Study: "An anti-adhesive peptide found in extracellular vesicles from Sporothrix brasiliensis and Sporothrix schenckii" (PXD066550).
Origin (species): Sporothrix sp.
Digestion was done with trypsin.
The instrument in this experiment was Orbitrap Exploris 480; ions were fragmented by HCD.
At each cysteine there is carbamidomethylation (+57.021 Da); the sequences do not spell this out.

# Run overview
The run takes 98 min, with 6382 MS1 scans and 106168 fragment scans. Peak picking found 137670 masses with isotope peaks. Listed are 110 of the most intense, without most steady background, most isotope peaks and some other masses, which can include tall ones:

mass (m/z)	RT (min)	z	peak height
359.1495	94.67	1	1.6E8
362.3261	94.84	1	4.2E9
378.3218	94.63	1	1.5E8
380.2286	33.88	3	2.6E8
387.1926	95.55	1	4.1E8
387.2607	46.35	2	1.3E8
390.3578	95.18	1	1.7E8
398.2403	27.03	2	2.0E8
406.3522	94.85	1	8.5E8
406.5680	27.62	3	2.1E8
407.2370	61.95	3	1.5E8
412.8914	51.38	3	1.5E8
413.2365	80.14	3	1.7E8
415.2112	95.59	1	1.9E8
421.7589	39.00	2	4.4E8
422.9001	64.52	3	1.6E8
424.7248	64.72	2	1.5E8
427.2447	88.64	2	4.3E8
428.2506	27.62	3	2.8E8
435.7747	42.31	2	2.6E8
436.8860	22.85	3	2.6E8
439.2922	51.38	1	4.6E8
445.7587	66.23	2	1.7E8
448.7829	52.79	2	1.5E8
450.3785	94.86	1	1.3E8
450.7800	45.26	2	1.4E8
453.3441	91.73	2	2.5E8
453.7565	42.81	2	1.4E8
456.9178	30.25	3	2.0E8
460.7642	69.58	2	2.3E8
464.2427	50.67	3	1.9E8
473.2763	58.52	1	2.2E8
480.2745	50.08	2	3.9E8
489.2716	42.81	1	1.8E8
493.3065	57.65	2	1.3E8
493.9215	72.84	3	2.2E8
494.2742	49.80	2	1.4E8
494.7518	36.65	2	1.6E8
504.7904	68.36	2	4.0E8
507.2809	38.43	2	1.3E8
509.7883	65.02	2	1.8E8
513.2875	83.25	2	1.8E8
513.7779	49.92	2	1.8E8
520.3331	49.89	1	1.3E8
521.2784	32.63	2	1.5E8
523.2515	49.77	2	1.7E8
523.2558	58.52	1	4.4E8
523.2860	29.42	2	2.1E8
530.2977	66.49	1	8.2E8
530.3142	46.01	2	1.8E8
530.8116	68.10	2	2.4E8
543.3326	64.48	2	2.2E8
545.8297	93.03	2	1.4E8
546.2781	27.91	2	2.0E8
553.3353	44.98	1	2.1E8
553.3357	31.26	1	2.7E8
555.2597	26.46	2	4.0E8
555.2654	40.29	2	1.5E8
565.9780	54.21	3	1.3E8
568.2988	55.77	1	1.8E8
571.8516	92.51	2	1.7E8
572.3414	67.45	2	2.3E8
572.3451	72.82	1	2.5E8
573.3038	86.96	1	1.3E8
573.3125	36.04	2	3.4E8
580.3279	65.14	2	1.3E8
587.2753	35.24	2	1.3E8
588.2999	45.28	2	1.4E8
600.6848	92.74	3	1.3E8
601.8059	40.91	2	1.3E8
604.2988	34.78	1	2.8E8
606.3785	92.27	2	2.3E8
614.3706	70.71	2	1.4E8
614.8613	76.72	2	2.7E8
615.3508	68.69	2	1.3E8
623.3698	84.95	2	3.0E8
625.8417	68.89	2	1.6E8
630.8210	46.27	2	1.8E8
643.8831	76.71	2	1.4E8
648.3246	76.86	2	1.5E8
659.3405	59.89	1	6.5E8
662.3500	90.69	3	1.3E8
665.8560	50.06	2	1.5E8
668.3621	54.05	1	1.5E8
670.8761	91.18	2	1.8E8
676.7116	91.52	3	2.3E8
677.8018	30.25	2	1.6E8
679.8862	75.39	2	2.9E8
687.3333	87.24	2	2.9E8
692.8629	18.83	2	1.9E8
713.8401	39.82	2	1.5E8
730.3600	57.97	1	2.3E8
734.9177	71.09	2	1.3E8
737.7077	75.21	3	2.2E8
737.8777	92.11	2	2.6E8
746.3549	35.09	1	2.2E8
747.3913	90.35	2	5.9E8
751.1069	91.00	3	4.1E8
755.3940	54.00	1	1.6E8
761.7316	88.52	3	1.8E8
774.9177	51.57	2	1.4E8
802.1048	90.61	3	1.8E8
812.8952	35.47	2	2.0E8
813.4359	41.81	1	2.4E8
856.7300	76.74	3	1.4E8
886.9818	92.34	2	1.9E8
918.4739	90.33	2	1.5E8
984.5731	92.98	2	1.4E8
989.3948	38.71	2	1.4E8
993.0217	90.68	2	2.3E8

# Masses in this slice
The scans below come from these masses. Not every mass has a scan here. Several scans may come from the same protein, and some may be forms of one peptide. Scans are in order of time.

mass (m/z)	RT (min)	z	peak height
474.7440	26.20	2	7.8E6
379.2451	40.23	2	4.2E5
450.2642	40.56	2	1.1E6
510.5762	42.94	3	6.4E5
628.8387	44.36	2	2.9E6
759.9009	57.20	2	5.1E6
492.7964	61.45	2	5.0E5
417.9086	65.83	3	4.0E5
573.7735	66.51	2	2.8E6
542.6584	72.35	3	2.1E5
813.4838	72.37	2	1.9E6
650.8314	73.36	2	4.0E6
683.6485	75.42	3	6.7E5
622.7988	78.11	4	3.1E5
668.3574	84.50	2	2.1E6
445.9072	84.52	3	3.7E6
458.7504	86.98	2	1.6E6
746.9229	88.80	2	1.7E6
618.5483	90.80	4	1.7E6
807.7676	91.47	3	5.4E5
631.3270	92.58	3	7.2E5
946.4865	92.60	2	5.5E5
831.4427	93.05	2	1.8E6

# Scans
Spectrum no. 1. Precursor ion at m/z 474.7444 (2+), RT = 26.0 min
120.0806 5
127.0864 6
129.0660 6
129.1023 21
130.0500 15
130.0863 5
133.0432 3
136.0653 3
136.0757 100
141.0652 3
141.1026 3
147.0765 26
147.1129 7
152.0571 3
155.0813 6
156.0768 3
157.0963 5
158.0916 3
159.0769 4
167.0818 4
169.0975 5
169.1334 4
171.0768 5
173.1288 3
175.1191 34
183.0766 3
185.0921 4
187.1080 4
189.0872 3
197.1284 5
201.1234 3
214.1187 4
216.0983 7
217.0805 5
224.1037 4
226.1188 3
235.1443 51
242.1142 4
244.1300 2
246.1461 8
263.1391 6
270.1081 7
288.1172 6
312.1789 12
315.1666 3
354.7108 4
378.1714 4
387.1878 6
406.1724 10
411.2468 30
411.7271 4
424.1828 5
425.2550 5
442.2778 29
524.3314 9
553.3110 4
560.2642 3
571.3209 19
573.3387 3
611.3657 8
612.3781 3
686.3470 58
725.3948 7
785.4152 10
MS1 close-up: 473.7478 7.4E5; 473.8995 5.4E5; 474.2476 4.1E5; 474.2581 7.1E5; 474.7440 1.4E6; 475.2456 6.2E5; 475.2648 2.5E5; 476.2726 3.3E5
Ranked matches:
1. YVDEPAVR | 99%
Assigned peaks:
| m/z | ion |
|---|---|
| 136.0757 | Y immonium |
| 686.3470 | y6 |
| 235.1443 | a2 |
| 175.1191 | y1 |
| 442.2778 | y4 |
| 571.3209 | y5 |
| 785.4152 | y7 |
| 263.1391 | b2 |
| 425.2550 | y4-NH3 |
| 169.0975 | int. PA |
| 553.3110 | y5-H2O |
| 158.0916 | y1-NH3 |
| 141.1026 | int. PA-CO |

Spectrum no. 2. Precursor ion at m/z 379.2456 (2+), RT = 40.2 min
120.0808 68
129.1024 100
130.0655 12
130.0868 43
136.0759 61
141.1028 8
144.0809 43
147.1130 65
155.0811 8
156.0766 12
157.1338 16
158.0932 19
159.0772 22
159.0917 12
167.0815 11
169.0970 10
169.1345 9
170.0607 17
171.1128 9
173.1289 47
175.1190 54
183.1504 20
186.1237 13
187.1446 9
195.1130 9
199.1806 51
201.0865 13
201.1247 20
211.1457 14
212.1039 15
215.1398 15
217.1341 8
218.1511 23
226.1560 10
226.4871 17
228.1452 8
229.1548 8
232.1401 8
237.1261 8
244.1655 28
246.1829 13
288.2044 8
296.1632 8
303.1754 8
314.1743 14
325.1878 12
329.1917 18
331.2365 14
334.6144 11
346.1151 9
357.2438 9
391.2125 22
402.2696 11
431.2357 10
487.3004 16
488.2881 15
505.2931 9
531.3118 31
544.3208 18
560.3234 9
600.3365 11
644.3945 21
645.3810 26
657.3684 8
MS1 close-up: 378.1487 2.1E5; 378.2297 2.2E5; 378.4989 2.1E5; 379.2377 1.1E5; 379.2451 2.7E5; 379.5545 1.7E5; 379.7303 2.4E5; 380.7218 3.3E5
Ranked matches:
1. LLEALAK | 90%
2. ILEALAK | 10%
These differ only by I and L, which have the same mass.
Assigned peaks for the first candidate:
| m/z | ion |
|---|---|
| 129.1024 | y1-H2O |
| 147.1130 | y1 |
| 199.1806 | a2 |
| 130.0868 | y1-NH3 |
| 531.3118 | y5 |
| 218.1511 | y2 |
| 644.3945 | y6 |
| 201.1247 | y2-NH3 |
| 331.2365 | y3 |
| 402.2696 | y4 |

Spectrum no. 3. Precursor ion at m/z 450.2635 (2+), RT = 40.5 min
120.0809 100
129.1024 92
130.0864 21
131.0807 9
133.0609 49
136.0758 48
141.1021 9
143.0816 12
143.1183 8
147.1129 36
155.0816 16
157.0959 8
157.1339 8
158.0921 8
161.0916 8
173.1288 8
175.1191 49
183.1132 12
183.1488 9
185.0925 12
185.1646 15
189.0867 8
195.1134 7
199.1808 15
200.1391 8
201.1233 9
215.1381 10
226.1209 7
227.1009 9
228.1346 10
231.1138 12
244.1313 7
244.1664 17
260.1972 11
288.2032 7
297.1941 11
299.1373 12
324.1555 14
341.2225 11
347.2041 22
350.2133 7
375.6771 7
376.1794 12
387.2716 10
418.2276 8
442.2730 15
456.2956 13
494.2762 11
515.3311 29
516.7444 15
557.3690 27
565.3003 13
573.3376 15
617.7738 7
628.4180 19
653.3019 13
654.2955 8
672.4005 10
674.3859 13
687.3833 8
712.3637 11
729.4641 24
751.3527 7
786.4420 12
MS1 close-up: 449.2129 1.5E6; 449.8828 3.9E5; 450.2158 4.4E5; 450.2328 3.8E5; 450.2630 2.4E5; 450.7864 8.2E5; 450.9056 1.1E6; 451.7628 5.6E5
Ranked matches:
1. LNDPSLLK | 90%
Assigned peaks:
| m/z | ion |
|---|---|
| 129.1024 | y1-H2O |
| 147.1129 | y1 |
| 557.3690 | y5 |
| 130.0864 | y1-NH3 |
| 786.4420 | y7 |
| 260.1972 | y2 |
| 672.4005 | y6 |
| 228.1346 | b2 |
| 200.1391 | a2 |

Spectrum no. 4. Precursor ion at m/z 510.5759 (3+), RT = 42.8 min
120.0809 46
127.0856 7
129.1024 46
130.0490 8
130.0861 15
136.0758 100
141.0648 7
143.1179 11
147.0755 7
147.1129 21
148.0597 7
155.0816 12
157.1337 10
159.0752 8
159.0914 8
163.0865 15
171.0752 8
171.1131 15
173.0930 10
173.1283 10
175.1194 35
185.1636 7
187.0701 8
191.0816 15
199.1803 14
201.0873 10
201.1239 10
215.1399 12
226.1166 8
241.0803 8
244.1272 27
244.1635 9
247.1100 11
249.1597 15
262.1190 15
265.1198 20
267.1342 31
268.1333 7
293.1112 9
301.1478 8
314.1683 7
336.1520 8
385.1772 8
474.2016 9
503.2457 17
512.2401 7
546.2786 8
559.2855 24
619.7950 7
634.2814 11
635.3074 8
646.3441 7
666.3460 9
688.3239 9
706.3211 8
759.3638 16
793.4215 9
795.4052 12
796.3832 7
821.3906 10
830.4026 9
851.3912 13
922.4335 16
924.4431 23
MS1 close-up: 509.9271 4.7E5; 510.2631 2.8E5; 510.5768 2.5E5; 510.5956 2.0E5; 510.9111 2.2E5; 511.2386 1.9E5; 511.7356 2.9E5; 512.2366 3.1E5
Ranked matches:
1. YEEAIEEEYAKR | 90%
Assigned peaks:
| m/z | ion |
|---|---|
| 136.0758 | Y immonium |
| 175.1194 | y1 |
| 924.4431 | y7 |
| 265.1198 | a2 |
| 795.4052 | y6 |
| 293.1112 | b2 |
| 666.3460 | y5 |
| 546.2786 | y9-NH3^2 |

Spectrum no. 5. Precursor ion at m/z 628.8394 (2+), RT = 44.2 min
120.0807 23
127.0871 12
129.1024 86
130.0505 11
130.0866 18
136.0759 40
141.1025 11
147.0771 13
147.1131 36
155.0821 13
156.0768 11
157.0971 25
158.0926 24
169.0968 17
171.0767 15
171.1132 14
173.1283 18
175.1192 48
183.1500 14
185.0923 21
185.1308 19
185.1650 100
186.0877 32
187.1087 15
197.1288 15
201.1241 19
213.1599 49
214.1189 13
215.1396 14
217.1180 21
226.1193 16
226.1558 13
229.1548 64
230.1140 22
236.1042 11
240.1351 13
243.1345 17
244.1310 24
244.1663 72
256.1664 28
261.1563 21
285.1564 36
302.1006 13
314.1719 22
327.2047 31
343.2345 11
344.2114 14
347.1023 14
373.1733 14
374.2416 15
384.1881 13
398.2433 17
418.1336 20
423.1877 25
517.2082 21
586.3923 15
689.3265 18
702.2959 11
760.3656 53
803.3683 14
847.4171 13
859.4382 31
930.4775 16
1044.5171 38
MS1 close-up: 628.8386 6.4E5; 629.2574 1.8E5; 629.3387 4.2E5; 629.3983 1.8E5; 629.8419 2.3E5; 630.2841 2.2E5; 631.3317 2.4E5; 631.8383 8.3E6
Ranked matches: no confident match

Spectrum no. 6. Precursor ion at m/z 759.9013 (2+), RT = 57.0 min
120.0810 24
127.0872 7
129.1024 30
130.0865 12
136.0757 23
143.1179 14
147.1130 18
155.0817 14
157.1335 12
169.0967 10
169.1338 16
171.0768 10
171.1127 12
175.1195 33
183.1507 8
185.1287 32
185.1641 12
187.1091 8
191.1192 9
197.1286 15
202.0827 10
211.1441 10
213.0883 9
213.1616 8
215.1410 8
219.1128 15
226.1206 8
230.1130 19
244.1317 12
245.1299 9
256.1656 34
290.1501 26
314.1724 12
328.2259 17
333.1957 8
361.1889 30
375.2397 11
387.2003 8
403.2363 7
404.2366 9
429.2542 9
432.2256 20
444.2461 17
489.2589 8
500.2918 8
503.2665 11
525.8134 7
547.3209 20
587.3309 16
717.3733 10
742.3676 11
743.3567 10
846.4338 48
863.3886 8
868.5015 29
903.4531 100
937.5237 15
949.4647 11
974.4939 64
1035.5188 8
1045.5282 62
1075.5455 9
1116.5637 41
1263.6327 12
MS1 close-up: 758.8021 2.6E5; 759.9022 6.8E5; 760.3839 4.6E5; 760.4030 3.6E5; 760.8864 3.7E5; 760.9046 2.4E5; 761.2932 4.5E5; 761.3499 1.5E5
Ranked matches:
1. IAAFAAAGPSDATLSR | 99%
Assigned peaks:
| m/z | ion |
|---|---|
| 903.4531 | y9 |
| 974.4939 | y10 |
| 1045.5282 | y11 |
| 846.4338 | y8 |
| 1116.5637 | y12 |
| 256.1656 | b3 |
| 175.1195 | y1 |
| 185.1287 | b2 |
| 361.1889 | int. AAFA |
| 290.1501 | int. AAF |
| 120.0810 | F immonium |
| 547.3209 | y5 |
| 219.1128 | int. AF |
| 197.1286 | int. TL-H2O |
| 155.0817 | int. GP |
| 157.1335 | a2 |
| 1263.6327 | y13 |
| 375.2397 | y3 |
| 191.1192 | int. AF-CO |
| 226.1206 | int. AGP |
| 215.1410 | int. TL |
| 403.2363 | b4 |
| 127.0872 | int. GP-CO |

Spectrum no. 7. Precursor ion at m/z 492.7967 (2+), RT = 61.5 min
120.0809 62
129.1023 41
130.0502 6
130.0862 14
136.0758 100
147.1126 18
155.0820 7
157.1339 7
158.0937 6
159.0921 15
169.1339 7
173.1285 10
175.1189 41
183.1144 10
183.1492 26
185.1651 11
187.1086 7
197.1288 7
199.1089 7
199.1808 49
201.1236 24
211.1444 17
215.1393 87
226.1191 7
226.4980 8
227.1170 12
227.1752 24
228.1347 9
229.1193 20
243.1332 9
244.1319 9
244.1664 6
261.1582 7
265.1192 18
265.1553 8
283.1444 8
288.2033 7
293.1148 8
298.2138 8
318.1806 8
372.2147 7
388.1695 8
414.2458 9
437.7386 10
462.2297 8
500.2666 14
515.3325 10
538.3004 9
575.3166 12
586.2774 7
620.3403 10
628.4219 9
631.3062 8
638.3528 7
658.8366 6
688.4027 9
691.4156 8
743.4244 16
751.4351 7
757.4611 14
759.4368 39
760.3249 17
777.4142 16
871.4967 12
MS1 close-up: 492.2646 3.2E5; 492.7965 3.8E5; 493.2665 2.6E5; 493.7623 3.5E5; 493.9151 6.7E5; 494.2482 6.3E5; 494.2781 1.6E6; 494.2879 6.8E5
Ranked matches:
1. LNELNLIR | 90%
Assigned peaks:
| m/z | ion |
|---|---|
| 175.1189 | y1 |
| 757.4611 | y6 |
| 871.4967 | y7 |
| 515.3325 | y4 |
| 228.1347 | b2 |
| 628.4219 | y5 |
| 288.2033 | y2 |
| 158.0937 | y1-NH3 |

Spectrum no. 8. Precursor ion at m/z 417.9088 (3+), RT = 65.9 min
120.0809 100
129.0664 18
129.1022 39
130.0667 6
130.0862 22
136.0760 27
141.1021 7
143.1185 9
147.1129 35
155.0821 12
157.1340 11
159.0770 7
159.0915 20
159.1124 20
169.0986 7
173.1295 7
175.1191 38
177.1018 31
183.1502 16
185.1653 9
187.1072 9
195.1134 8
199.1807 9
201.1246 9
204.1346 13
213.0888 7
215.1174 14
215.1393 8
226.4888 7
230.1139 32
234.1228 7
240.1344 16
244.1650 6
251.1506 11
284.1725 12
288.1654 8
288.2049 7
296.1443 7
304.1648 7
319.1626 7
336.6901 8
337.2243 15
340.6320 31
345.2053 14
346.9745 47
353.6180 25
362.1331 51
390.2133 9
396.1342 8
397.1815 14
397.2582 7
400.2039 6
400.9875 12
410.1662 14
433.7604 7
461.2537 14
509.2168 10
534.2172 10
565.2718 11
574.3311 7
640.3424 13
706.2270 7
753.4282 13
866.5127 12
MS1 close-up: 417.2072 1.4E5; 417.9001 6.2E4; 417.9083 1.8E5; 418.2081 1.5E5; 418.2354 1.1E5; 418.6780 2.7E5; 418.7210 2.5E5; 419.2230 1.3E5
Ranked matches:
1. GAASVLLDQLHK | 90%
Assigned peaks:
| m/z | ion |
|---|---|
| 129.1022 | y1-H2O |
| 147.1129 | y1 |
| 130.0862 | y1-NH3 |
| 129.0664 | b2 |
| 753.4282 | y6 |
| 640.3424 | y5 |
| 284.1725 | y2 |
| 866.5127 | y7 |
| 397.2582 | y3 |
| 433.7604 | y7^2 |

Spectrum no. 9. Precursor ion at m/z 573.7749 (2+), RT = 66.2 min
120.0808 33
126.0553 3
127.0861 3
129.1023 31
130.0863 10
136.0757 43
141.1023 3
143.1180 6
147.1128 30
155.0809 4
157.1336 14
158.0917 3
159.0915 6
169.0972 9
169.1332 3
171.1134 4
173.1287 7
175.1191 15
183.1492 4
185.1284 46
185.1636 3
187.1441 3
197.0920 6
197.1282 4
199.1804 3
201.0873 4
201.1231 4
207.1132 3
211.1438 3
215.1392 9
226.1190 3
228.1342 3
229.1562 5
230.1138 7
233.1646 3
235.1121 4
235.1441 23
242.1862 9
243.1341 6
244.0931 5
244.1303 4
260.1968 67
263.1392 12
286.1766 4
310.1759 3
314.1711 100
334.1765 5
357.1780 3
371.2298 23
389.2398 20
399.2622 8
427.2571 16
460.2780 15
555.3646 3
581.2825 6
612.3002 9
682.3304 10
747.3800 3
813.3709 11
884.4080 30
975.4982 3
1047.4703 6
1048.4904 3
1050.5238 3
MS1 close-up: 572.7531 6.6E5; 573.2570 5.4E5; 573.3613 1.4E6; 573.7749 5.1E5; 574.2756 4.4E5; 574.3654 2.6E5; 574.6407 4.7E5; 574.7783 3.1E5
Ranked matches:
1. VYAMTGWYR | 99%
Assigned peaks:
| m/z | ion |
|---|---|
| 136.0757 | Y immonium |
| 884.4080 | y7 |
| 235.1441 | a2 |
| 175.1191 | y1 |
| 263.1392 | b2 |
| 813.3709 | y6 |
| 682.3304 | y5 |
| 1047.4703 | y8 |
| 159.0915 | W immonium |
| 581.2825 | y4 |
| 334.1765 | b3 |
| 158.0917 | y1-NH3 |

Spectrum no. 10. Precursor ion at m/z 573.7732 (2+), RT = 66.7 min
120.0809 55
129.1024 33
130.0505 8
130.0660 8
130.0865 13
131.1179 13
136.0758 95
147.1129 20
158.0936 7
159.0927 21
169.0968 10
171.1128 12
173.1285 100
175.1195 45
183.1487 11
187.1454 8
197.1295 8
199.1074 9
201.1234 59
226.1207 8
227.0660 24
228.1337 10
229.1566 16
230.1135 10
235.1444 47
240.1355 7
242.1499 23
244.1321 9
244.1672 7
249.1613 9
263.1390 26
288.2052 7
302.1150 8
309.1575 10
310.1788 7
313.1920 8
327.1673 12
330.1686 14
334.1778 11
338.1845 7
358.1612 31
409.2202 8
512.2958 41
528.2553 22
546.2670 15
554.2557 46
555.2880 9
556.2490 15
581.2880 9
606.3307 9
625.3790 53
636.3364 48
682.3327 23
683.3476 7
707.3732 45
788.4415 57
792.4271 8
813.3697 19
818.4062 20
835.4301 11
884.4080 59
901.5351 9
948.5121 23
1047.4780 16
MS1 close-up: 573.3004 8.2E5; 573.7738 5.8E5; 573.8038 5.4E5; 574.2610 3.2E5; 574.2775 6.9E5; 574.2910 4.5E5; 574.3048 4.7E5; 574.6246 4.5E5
Same precursor as scan 9. Shared peaks include that scan's b2, b3, y1, y4, y5, y6, y7 and y8.
Ranked matches:
1. VYAMTGWYR | 99%
Assigned peaks:
| m/z | ion |
|---|---|
| 136.0758 | Y immonium |
| 884.4080 | y7 |
| 235.1444 | a2 |
| 175.1195 | y1 |
| 263.1390 | b2 |
| 682.3327 | y5 |
| 159.0927 | W immonium |
| 813.3697 | y6 |
| 1047.4780 | y8 |
| 334.1778 | b3 |
| 581.2880 | y4 |
| 338.1845 | y2 |
| 158.0936 | y1-NH3 |

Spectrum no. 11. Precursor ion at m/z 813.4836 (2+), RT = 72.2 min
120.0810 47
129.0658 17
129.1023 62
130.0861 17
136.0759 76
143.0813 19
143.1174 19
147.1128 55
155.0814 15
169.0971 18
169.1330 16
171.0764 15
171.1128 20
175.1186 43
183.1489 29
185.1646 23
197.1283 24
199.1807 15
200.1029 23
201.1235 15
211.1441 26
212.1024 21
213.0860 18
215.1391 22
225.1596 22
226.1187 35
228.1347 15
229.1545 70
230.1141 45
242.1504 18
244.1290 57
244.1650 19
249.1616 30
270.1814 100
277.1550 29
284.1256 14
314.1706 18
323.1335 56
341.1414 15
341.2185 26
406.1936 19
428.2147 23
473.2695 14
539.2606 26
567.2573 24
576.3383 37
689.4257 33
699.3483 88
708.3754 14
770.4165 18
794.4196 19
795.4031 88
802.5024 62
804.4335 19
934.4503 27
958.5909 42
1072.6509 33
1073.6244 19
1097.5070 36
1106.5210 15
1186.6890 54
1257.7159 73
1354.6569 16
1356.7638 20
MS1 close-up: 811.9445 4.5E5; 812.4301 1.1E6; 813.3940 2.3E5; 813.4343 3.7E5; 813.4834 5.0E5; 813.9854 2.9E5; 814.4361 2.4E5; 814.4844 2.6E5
Ranked matches:
1. VGIVANNGVLLSTAAVK | 99%
Assigned peaks:
| m/z | ion |
|---|---|
| 270.1814 | b3 |
| 1257.7159 | y13 |
| 229.1545 | y2-NH3 |
| 129.1023 | a2 |
| 802.5024 | y8 |
| 244.1290 | int. TAA |
| 147.1128 | y1 |
| 1186.6890 | y12 |
| 958.5909 | y10 |
| 576.3383 | y6 |
| 226.1187 | int. TAA-H2O |
| 689.4257 | y7 |
| 1072.6509 | y11 |
| 341.2185 | int. GIVA |
| 1356.7638 | y14 |
| 242.1504 | int. AAV |
| 130.0861 | y1-NH3 |
| 708.3754 | b8-NH3 |

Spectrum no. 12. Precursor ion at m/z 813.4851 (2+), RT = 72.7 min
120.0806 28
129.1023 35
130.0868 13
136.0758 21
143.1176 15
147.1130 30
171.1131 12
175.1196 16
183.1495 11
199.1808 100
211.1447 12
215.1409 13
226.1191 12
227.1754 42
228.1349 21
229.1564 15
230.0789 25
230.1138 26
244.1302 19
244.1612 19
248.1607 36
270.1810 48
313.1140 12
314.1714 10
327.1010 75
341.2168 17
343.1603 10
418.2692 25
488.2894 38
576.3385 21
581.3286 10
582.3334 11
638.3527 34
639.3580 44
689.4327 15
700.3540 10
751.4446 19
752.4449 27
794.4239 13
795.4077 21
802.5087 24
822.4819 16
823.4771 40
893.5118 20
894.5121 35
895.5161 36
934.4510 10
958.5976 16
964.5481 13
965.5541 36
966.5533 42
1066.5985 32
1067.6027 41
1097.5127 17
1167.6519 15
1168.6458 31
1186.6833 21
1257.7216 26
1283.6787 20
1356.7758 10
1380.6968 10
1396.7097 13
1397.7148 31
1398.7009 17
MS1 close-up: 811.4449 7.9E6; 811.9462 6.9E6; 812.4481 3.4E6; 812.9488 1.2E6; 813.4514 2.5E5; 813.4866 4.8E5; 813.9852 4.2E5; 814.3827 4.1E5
Same precursor as scan 11. Shared peaks include scan 11's y1, y6, y7, y8, y10, y12, y13 and y14.
Ranked matches:
1. VGIVANNGVLLSTAAVK | 99%
Assigned peaks:
| m/z | ion |
|---|---|
| 270.1810 | b3 |
| 129.1023 | a2 |
| 147.1130 | y1 |
| 1257.7216 | y13 |
| 802.5087 | y8 |
| 1186.6833 | y12 |
| 576.3385 | y6 |
| 958.5976 | y10 |
| 229.1564 | y2-NH3 |
| 689.4327 | y7 |
| 130.0868 | y1-NH3 |
| 1356.7758 | y14 |

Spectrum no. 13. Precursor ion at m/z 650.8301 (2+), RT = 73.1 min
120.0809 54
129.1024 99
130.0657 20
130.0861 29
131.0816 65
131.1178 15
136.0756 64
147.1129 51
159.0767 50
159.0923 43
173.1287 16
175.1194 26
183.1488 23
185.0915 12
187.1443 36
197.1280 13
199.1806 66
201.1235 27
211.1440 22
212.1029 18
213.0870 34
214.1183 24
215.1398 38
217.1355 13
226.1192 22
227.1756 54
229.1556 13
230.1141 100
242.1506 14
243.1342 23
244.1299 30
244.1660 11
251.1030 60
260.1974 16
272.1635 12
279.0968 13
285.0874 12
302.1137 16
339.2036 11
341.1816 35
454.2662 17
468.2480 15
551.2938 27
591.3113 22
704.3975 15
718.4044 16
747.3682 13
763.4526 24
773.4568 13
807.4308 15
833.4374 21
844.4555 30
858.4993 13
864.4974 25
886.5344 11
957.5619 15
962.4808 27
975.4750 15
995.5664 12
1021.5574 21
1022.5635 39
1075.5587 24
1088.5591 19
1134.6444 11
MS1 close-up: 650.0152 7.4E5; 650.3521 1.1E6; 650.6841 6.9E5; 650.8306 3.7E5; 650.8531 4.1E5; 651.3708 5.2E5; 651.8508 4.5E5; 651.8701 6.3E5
Ranked matches:
1. DYGTTLVTGFAR | 90%
Assigned peaks:
| m/z | ion |
|---|---|
| 136.0756 | Y immonium |
| 251.1030 | a2 |
| 120.0809 | F immonium |
| 1022.5635 | y10 |
| 551.2938 | y5 |
| 175.1194 | y1 |
| 864.4974 | y8 |
| 763.4526 | y7 |
| 279.0968 | b2 |

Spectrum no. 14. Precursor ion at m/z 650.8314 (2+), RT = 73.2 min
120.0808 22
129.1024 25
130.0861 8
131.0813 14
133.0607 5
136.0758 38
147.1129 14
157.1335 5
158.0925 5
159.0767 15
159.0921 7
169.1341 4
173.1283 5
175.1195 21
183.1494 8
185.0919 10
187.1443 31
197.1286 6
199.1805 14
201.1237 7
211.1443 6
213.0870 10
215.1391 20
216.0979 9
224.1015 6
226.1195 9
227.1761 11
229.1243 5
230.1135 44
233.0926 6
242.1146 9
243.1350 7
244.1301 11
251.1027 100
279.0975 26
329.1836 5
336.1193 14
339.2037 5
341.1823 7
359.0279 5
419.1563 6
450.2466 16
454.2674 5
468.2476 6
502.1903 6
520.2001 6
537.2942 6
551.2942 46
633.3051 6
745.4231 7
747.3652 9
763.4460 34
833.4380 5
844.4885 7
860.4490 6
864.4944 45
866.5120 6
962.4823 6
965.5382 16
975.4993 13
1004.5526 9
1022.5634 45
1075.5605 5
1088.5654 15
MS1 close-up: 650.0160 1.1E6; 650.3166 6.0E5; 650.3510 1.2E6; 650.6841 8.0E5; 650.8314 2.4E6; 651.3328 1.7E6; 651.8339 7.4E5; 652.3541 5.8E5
The same precursor as scan 13 and at about the same time. Shared peaks include that scan's b2, y1, y5, y7, y8 and y10.
Ranked matches:
1. DYGTTLVTGFAR | 99%
Assigned peaks:
| m/z | ion |
|---|---|
| 251.1027 | a2 |
| 551.2942 | y5 |
| 1022.5634 | y10 |
| 864.4944 | y8 |
| 136.0758 | Y immonium |
| 763.4460 | y7 |
| 187.1443 | int. TL-CO |
| 279.0975 | b2 |
| 120.0808 | F immonium |
| 175.1195 | y1 |
| 215.1391 | int. TL |
| 965.5382 | y9 |
| 450.2466 | y4 |
| 159.0767 | int. GT |
| 336.1193 | b3 |
| 131.0813 | int. GT-CO |
| 1004.5526 | y10-H2O |
| 201.1237 | int. VT |
| 197.1286 | int. TL-H2O |
| 520.2001 | b5-H2O |
| 419.1563 | b4-H2O |
| 173.1283 | int. VT-CO |
| 158.0925 | y1-NH3 |

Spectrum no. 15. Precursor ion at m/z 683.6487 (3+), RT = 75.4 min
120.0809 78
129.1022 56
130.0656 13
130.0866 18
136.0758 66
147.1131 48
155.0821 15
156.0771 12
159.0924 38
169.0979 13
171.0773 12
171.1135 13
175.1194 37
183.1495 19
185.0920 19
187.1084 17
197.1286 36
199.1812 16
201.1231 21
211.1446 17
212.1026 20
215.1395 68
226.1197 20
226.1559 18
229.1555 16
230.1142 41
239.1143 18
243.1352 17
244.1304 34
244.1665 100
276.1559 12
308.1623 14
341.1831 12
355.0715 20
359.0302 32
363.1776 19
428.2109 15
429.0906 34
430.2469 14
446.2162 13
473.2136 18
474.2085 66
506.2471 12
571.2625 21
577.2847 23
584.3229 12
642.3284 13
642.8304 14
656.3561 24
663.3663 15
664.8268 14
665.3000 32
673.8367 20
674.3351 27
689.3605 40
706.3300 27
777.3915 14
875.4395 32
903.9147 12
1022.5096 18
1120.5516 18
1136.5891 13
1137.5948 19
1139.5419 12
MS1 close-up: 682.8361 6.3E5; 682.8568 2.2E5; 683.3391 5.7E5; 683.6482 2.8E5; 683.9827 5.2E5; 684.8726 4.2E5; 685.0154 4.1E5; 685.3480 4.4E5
Ranked matches:
1. ELADYEHAIDSVEATEEK | 90%
Assigned peaks:
| m/z | ion |
|---|---|
| 215.1395 | a2 |
| 136.0758 | Y immonium |
| 129.1022 | y1-H2O |
| 147.1131 | y1 |
| 706.3300 | y6 |
| 577.2847 | y5 |
| 130.0866 | y1-NH3 |
| 1120.5516 | y10 |
| 243.1352 | b2 |
| 664.8268 | y12^2 |
| 130.0656 | y2-NH3^2 |
| 506.2471 | y4 |
| 903.9147 | y16^2 |
| 276.1559 | y2 |

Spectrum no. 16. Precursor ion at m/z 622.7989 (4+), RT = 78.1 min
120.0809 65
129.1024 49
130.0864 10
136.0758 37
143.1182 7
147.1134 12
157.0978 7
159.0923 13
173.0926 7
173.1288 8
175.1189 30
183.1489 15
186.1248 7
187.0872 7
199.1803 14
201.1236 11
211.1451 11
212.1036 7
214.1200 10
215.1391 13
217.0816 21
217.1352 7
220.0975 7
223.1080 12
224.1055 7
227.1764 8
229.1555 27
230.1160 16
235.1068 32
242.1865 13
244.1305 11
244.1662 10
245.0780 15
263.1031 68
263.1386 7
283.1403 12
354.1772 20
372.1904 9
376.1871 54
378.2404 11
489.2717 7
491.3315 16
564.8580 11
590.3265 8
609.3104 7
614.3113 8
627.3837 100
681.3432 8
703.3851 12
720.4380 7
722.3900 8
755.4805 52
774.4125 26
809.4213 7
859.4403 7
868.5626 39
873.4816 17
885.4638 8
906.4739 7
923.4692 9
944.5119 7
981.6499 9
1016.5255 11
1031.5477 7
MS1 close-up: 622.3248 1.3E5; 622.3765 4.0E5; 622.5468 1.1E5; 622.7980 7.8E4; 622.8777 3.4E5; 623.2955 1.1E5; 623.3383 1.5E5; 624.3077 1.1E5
Ranked matches:
1. DEFSYQEM[+15.9949]ITHLALNSHPNPK selected as M+1 | 75%
Assigned peaks:
| m/z | ion |
|---|---|
| 120.0809 | F immonium |
| 129.1024 | y1-H2O |
| 136.0758 | Y immonium |
| 217.0816 | a2 |
| 245.0780 | b2 |
| 147.1134 | y1 |
| 244.1662 | y2 |
| 130.0864 | y1-NH3 |
| 923.4692 | y16^2 |
| 859.4403 | y15^2 |
| 906.4739 | y8 |

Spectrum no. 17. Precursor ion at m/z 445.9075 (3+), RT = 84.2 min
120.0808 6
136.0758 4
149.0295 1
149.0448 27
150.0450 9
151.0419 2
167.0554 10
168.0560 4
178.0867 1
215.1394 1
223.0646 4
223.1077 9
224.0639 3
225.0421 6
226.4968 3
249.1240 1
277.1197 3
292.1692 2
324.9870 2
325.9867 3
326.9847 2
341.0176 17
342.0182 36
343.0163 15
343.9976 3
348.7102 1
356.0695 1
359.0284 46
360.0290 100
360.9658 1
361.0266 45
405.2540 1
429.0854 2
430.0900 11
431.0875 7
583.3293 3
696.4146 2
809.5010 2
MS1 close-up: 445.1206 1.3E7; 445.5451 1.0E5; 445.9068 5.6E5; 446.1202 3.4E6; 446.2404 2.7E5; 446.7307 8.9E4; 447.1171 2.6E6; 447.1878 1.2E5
Ranked matches:
1. SYFELLHSALR | 90%
Assigned peaks:
| m/z | ion |
|---|---|
| 223.1077 | a2 |
| 120.0808 | F immonium |
| 136.0758 | Y immonium |
| 583.3293 | y5 |
| 292.1692 | y5^2 |
| 809.5010 | y7 |
| 696.4146 | y6 |
| 348.7102 | y6^2 |
| 405.2540 | y7^2 |

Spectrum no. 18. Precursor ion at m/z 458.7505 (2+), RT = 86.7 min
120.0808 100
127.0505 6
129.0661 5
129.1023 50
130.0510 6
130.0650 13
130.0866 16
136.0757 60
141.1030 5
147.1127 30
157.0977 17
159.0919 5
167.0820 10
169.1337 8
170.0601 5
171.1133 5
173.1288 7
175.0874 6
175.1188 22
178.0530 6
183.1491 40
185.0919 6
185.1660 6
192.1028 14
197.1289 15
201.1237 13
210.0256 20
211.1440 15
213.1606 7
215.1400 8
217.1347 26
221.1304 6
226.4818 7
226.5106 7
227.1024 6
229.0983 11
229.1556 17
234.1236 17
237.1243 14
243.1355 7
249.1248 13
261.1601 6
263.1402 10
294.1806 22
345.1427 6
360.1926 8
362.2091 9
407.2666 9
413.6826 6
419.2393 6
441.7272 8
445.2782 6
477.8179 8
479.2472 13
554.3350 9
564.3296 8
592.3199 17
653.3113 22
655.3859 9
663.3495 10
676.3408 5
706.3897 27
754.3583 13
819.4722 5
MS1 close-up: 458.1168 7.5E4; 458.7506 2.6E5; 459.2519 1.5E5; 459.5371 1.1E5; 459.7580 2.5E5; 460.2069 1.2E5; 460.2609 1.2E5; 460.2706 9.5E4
Ranked matches:
1. NFTFLFK | 99%
Assigned peaks:
| m/z | ion |
|---|---|
| 120.0808 | F immonium |
| 129.1023 | y1-H2O |
| 147.1127 | y1 |
| 294.1806 | y2 |
| 234.1236 | a2 |
| 130.0866 | y1-NH3 |
| 407.2666 | y3 |
| 554.3350 | y4 |
| 362.2091 | int. TFL |
| 655.3859 | y5 |

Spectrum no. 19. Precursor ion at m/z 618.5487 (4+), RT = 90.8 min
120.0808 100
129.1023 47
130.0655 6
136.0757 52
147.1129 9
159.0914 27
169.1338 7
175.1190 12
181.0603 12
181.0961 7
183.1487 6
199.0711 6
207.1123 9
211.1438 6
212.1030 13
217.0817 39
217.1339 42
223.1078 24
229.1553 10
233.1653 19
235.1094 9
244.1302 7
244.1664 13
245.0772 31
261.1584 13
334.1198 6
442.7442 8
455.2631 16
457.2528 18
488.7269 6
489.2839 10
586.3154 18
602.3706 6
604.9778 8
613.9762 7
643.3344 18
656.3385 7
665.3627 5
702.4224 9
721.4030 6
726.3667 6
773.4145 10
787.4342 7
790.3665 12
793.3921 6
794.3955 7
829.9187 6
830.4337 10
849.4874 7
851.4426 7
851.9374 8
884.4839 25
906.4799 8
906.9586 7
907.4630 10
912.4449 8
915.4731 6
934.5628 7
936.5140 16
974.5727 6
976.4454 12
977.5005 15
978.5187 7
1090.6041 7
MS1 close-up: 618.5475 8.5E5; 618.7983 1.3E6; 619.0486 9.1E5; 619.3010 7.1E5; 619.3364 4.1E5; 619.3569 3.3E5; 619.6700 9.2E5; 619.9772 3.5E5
Ranked matches:
1. DEFSYQEMITHLALNSHPNPK | 99%
Assigned peaks:
| m/z | ion |
|---|---|
| 120.0808 | F immonium |
| 136.0757 | Y immonium |
| 129.1023 | y1-H2O |
| 217.0817 | a2 |
| 245.0772 | b2 |
| 455.2631 | y4 |
| 244.1664 | y2 |
| 907.4630 | y16-NH3^2+i |
| 147.1129 | y1 |
| 851.9374 | y15^2+i |
| 906.4799 | y8 |
| 1090.6041 | y10 |
| 851.4426 | y15^2 |
| 656.3385 | y12-NH3^2 |
| 906.9586 | y16-NH3^2 |
| 793.3921 | y7 |
| 721.4030 | y13^2 |
| 915.4731 | y16^2 |

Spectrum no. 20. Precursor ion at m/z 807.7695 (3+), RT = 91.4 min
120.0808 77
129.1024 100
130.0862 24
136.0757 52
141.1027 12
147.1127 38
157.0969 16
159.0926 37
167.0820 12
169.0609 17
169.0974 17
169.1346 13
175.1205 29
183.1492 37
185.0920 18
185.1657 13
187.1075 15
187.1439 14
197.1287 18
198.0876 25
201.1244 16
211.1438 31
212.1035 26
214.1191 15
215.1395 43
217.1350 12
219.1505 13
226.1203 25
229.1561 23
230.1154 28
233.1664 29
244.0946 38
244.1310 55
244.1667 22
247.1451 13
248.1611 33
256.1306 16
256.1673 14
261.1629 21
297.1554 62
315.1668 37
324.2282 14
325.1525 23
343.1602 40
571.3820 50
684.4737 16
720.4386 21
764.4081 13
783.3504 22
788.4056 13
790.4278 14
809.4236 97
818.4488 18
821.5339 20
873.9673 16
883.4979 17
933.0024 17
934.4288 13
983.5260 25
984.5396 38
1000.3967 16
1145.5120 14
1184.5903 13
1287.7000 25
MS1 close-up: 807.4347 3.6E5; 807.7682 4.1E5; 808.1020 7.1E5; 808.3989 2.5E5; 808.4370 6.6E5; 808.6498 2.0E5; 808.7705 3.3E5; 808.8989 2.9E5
Ranked matches:
1. EGGVITTQGSENQWLHLPLITK | 90%
Assigned peaks:
| m/z | ion |
|---|---|
| 129.1024 | y1-H2O |
| 571.3820 | y5 |
| 343.1602 | b4 |
| 244.0946 | b3 |
| 147.1127 | y1 |
| 159.0926 | W immonium |
| 315.1668 | a4 |
| 248.1611 | y2 |
| 983.5260 | y17^2 |
| 130.0862 | y1-NH3 |
| 229.1561 | y4-NH3^2 |
| 325.1525 | b4-H2O |
| 821.5339 | y7 |
| 818.4488 | y14^2 |
| 169.0609 | b2-H2O |
| 933.0024 | y16^2 |
| 684.4737 | y6 |
| 873.9673 | y15-NH3^2 |
| 214.1191 | int. GGV |
| 324.2282 | int. LPL |

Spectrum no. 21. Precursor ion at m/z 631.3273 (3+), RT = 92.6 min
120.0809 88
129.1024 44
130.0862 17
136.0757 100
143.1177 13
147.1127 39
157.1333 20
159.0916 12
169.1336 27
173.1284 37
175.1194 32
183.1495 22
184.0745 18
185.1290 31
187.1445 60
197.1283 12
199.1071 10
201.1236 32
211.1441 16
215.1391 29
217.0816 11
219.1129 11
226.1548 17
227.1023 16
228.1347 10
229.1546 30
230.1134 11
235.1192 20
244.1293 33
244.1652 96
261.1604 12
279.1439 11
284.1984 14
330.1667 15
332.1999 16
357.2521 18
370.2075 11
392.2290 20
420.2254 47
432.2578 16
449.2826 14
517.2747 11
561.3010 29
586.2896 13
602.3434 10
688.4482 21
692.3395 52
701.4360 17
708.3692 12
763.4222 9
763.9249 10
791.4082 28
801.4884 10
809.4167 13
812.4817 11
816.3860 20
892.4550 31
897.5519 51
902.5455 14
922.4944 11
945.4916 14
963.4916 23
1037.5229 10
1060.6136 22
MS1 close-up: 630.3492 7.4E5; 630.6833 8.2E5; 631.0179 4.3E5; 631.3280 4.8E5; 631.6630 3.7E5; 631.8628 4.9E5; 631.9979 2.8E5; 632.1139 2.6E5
Ranked matches:
1. IAVMGSEQLATVMETVGR | 99%
Assigned peaks:
| m/z | ion |
|---|---|
| 692.3395 | y6 |
| 175.1194 | y1 |
| 185.1290 | b2 |
| 892.4550 | y8 |
| 561.3010 | y5 |
| 791.4082 | y7 |
| 963.4916 | y9 |
| 816.3860 | b8 |
| 157.1333 | a2 |
| 432.2578 | y4 |
| 945.4916 | y9-H2O |
| 284.1984 | b3 |

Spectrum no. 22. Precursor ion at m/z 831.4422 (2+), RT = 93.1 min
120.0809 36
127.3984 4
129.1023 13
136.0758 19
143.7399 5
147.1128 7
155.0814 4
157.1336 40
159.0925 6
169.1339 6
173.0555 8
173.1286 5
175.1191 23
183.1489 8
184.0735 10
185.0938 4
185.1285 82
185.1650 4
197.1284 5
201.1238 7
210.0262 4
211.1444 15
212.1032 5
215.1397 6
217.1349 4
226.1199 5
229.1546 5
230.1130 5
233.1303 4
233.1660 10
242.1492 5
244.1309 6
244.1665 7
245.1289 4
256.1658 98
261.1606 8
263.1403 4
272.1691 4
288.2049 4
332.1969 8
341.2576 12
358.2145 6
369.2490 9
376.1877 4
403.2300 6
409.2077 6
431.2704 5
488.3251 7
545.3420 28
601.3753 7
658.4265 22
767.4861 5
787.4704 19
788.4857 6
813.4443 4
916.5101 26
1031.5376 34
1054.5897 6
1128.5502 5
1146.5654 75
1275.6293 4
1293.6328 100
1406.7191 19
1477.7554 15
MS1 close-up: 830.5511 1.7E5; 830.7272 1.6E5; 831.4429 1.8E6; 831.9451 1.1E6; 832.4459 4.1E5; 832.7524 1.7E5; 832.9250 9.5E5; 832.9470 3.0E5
Ranked matches:
1. LAALFDDEEIGSLLR | 99%
Assigned peaks:
| m/z | ion |
|---|---|
| 1293.6328 | y11 |
| 256.1658 | b3 |
| 185.1285 | b2 |
| 1146.5654 | y10 |
| 157.1336 | a2 |
| 120.0809 | F immonium |
| 1031.5376 | y9 |
| 545.3420 | y5 |
| 916.5101 | y8 |
| 175.1191 | y1 |
| 658.4265 | y6 |
| 1406.7191 | y12 |
| 787.4704 | y7 |
| 1477.7554 | y13 |
| 341.2576 | a4 |
| 233.1660 | int. LF-CO |
| 369.2490 | b4 |
| 261.1606 | int. LF |
| 332.1969 | int. ALF |
| 201.1238 | int. SL |
| 488.3251 | y4 |
| 1128.5502 | y10-H2O |
| 173.1286 | int. SL-CO |
| 288.2049 | y2 |
| 376.1877 | int. LFD |
| 1275.6293 | y11-H2O |

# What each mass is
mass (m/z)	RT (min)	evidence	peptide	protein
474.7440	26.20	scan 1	YVDEPAVR	Acyltransferase 3 domain-containing protein (A0ABP0CGX1)
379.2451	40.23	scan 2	LLEALAK	ats1
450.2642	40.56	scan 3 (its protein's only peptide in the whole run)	LNDPSLLK	Succinate-semialdehyde dehydrogenase (A0ABP0AZ49) (rests on one peptide)
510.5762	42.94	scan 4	YEEAIEEEYAKR	RPEL repeat protein (A0ABP0BI74)
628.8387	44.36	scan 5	unassigned	-
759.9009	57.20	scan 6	IAAFAAAGPSDATLSR	MCCC2
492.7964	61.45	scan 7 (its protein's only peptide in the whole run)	LNELNLIR	MLP1 (rests on one peptide)
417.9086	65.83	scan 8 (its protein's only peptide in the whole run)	GAASVLLDQLHK	Nuclear pore complex protein Nup160 (A0ABP0CWC4) (rests on one peptide)
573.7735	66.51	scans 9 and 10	VYAMTGWYR	Acyltransferase 3 domain-containing protein (A0ABP0CGX1)
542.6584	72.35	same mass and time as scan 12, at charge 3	VGIVANNGVLLSTAAVK	MCCC2
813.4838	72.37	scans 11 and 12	VGIVANNGVLLSTAAVK	MCCC2
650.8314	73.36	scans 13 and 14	DYGTTLVTGFAR	MCCC2
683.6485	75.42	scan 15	ELADYEHAIDSVEATEEK	ats1
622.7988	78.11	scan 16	DEFSYQEM[+15.9949]ITHLALNSHPNPK selected as M+1 (uncertain)	SPE3, if the peptide is right
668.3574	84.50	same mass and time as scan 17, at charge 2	SYFELLHSALR	SPE3
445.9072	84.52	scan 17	SYFELLHSALR	SPE3
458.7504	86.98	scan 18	NFTFLFK	Acyltransferase 3 domain-containing protein (A0ABP0CGX1)
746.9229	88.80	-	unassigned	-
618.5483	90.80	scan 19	DEFSYQEMITHLALNSHPNPK	SPE3
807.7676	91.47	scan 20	EGGVITTQGSENQWLHLPLITK	SPE3
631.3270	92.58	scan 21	IAVMGSEQLATVMETVGR	MCCC2
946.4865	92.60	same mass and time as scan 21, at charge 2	IAVMGSEQLATVMETVGR	MCCC2
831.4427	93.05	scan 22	LAALFDDEEIGSLLR	LAP4

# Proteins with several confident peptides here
- Scans 1, 9, 10 and 18: 3 peptides of Acyltransferase 3 domain-containing protein (SEUCBS140593_007846, A0ABP0CGX1, Sporothrix eucalyptigena). These scans cover residues 224-230, 425-433 and 484-491 of its 532 residues.
- Scans 2 and 15: 2 peptides of Peroxygenase 1 (ats1, A0ABP0D0A6, Sporothrix eucalyptigena). These scans cover residues 25-42 and 124-130 of its 183 residues.
- Scans 6, 11, 12, 13, 14 and 21: 4 peptides of methylcrotonoyl-CoA carboxylase (MCCC2, A0ABP0CD63, Sporothrix eucalyptigena). These scans cover residues 67-82, 409-420, 426-442 and 529-546 of its 609 residues.
- Scans 17, 19 and 20: 3 peptides of Putrescine aminopropyltransferase (SPE3, A0ABP0BW16, Sporothrix eucalyptigena). These scans cover residues 68-88 and 181-213 of its 292 residues. Scan 16 may belong here too.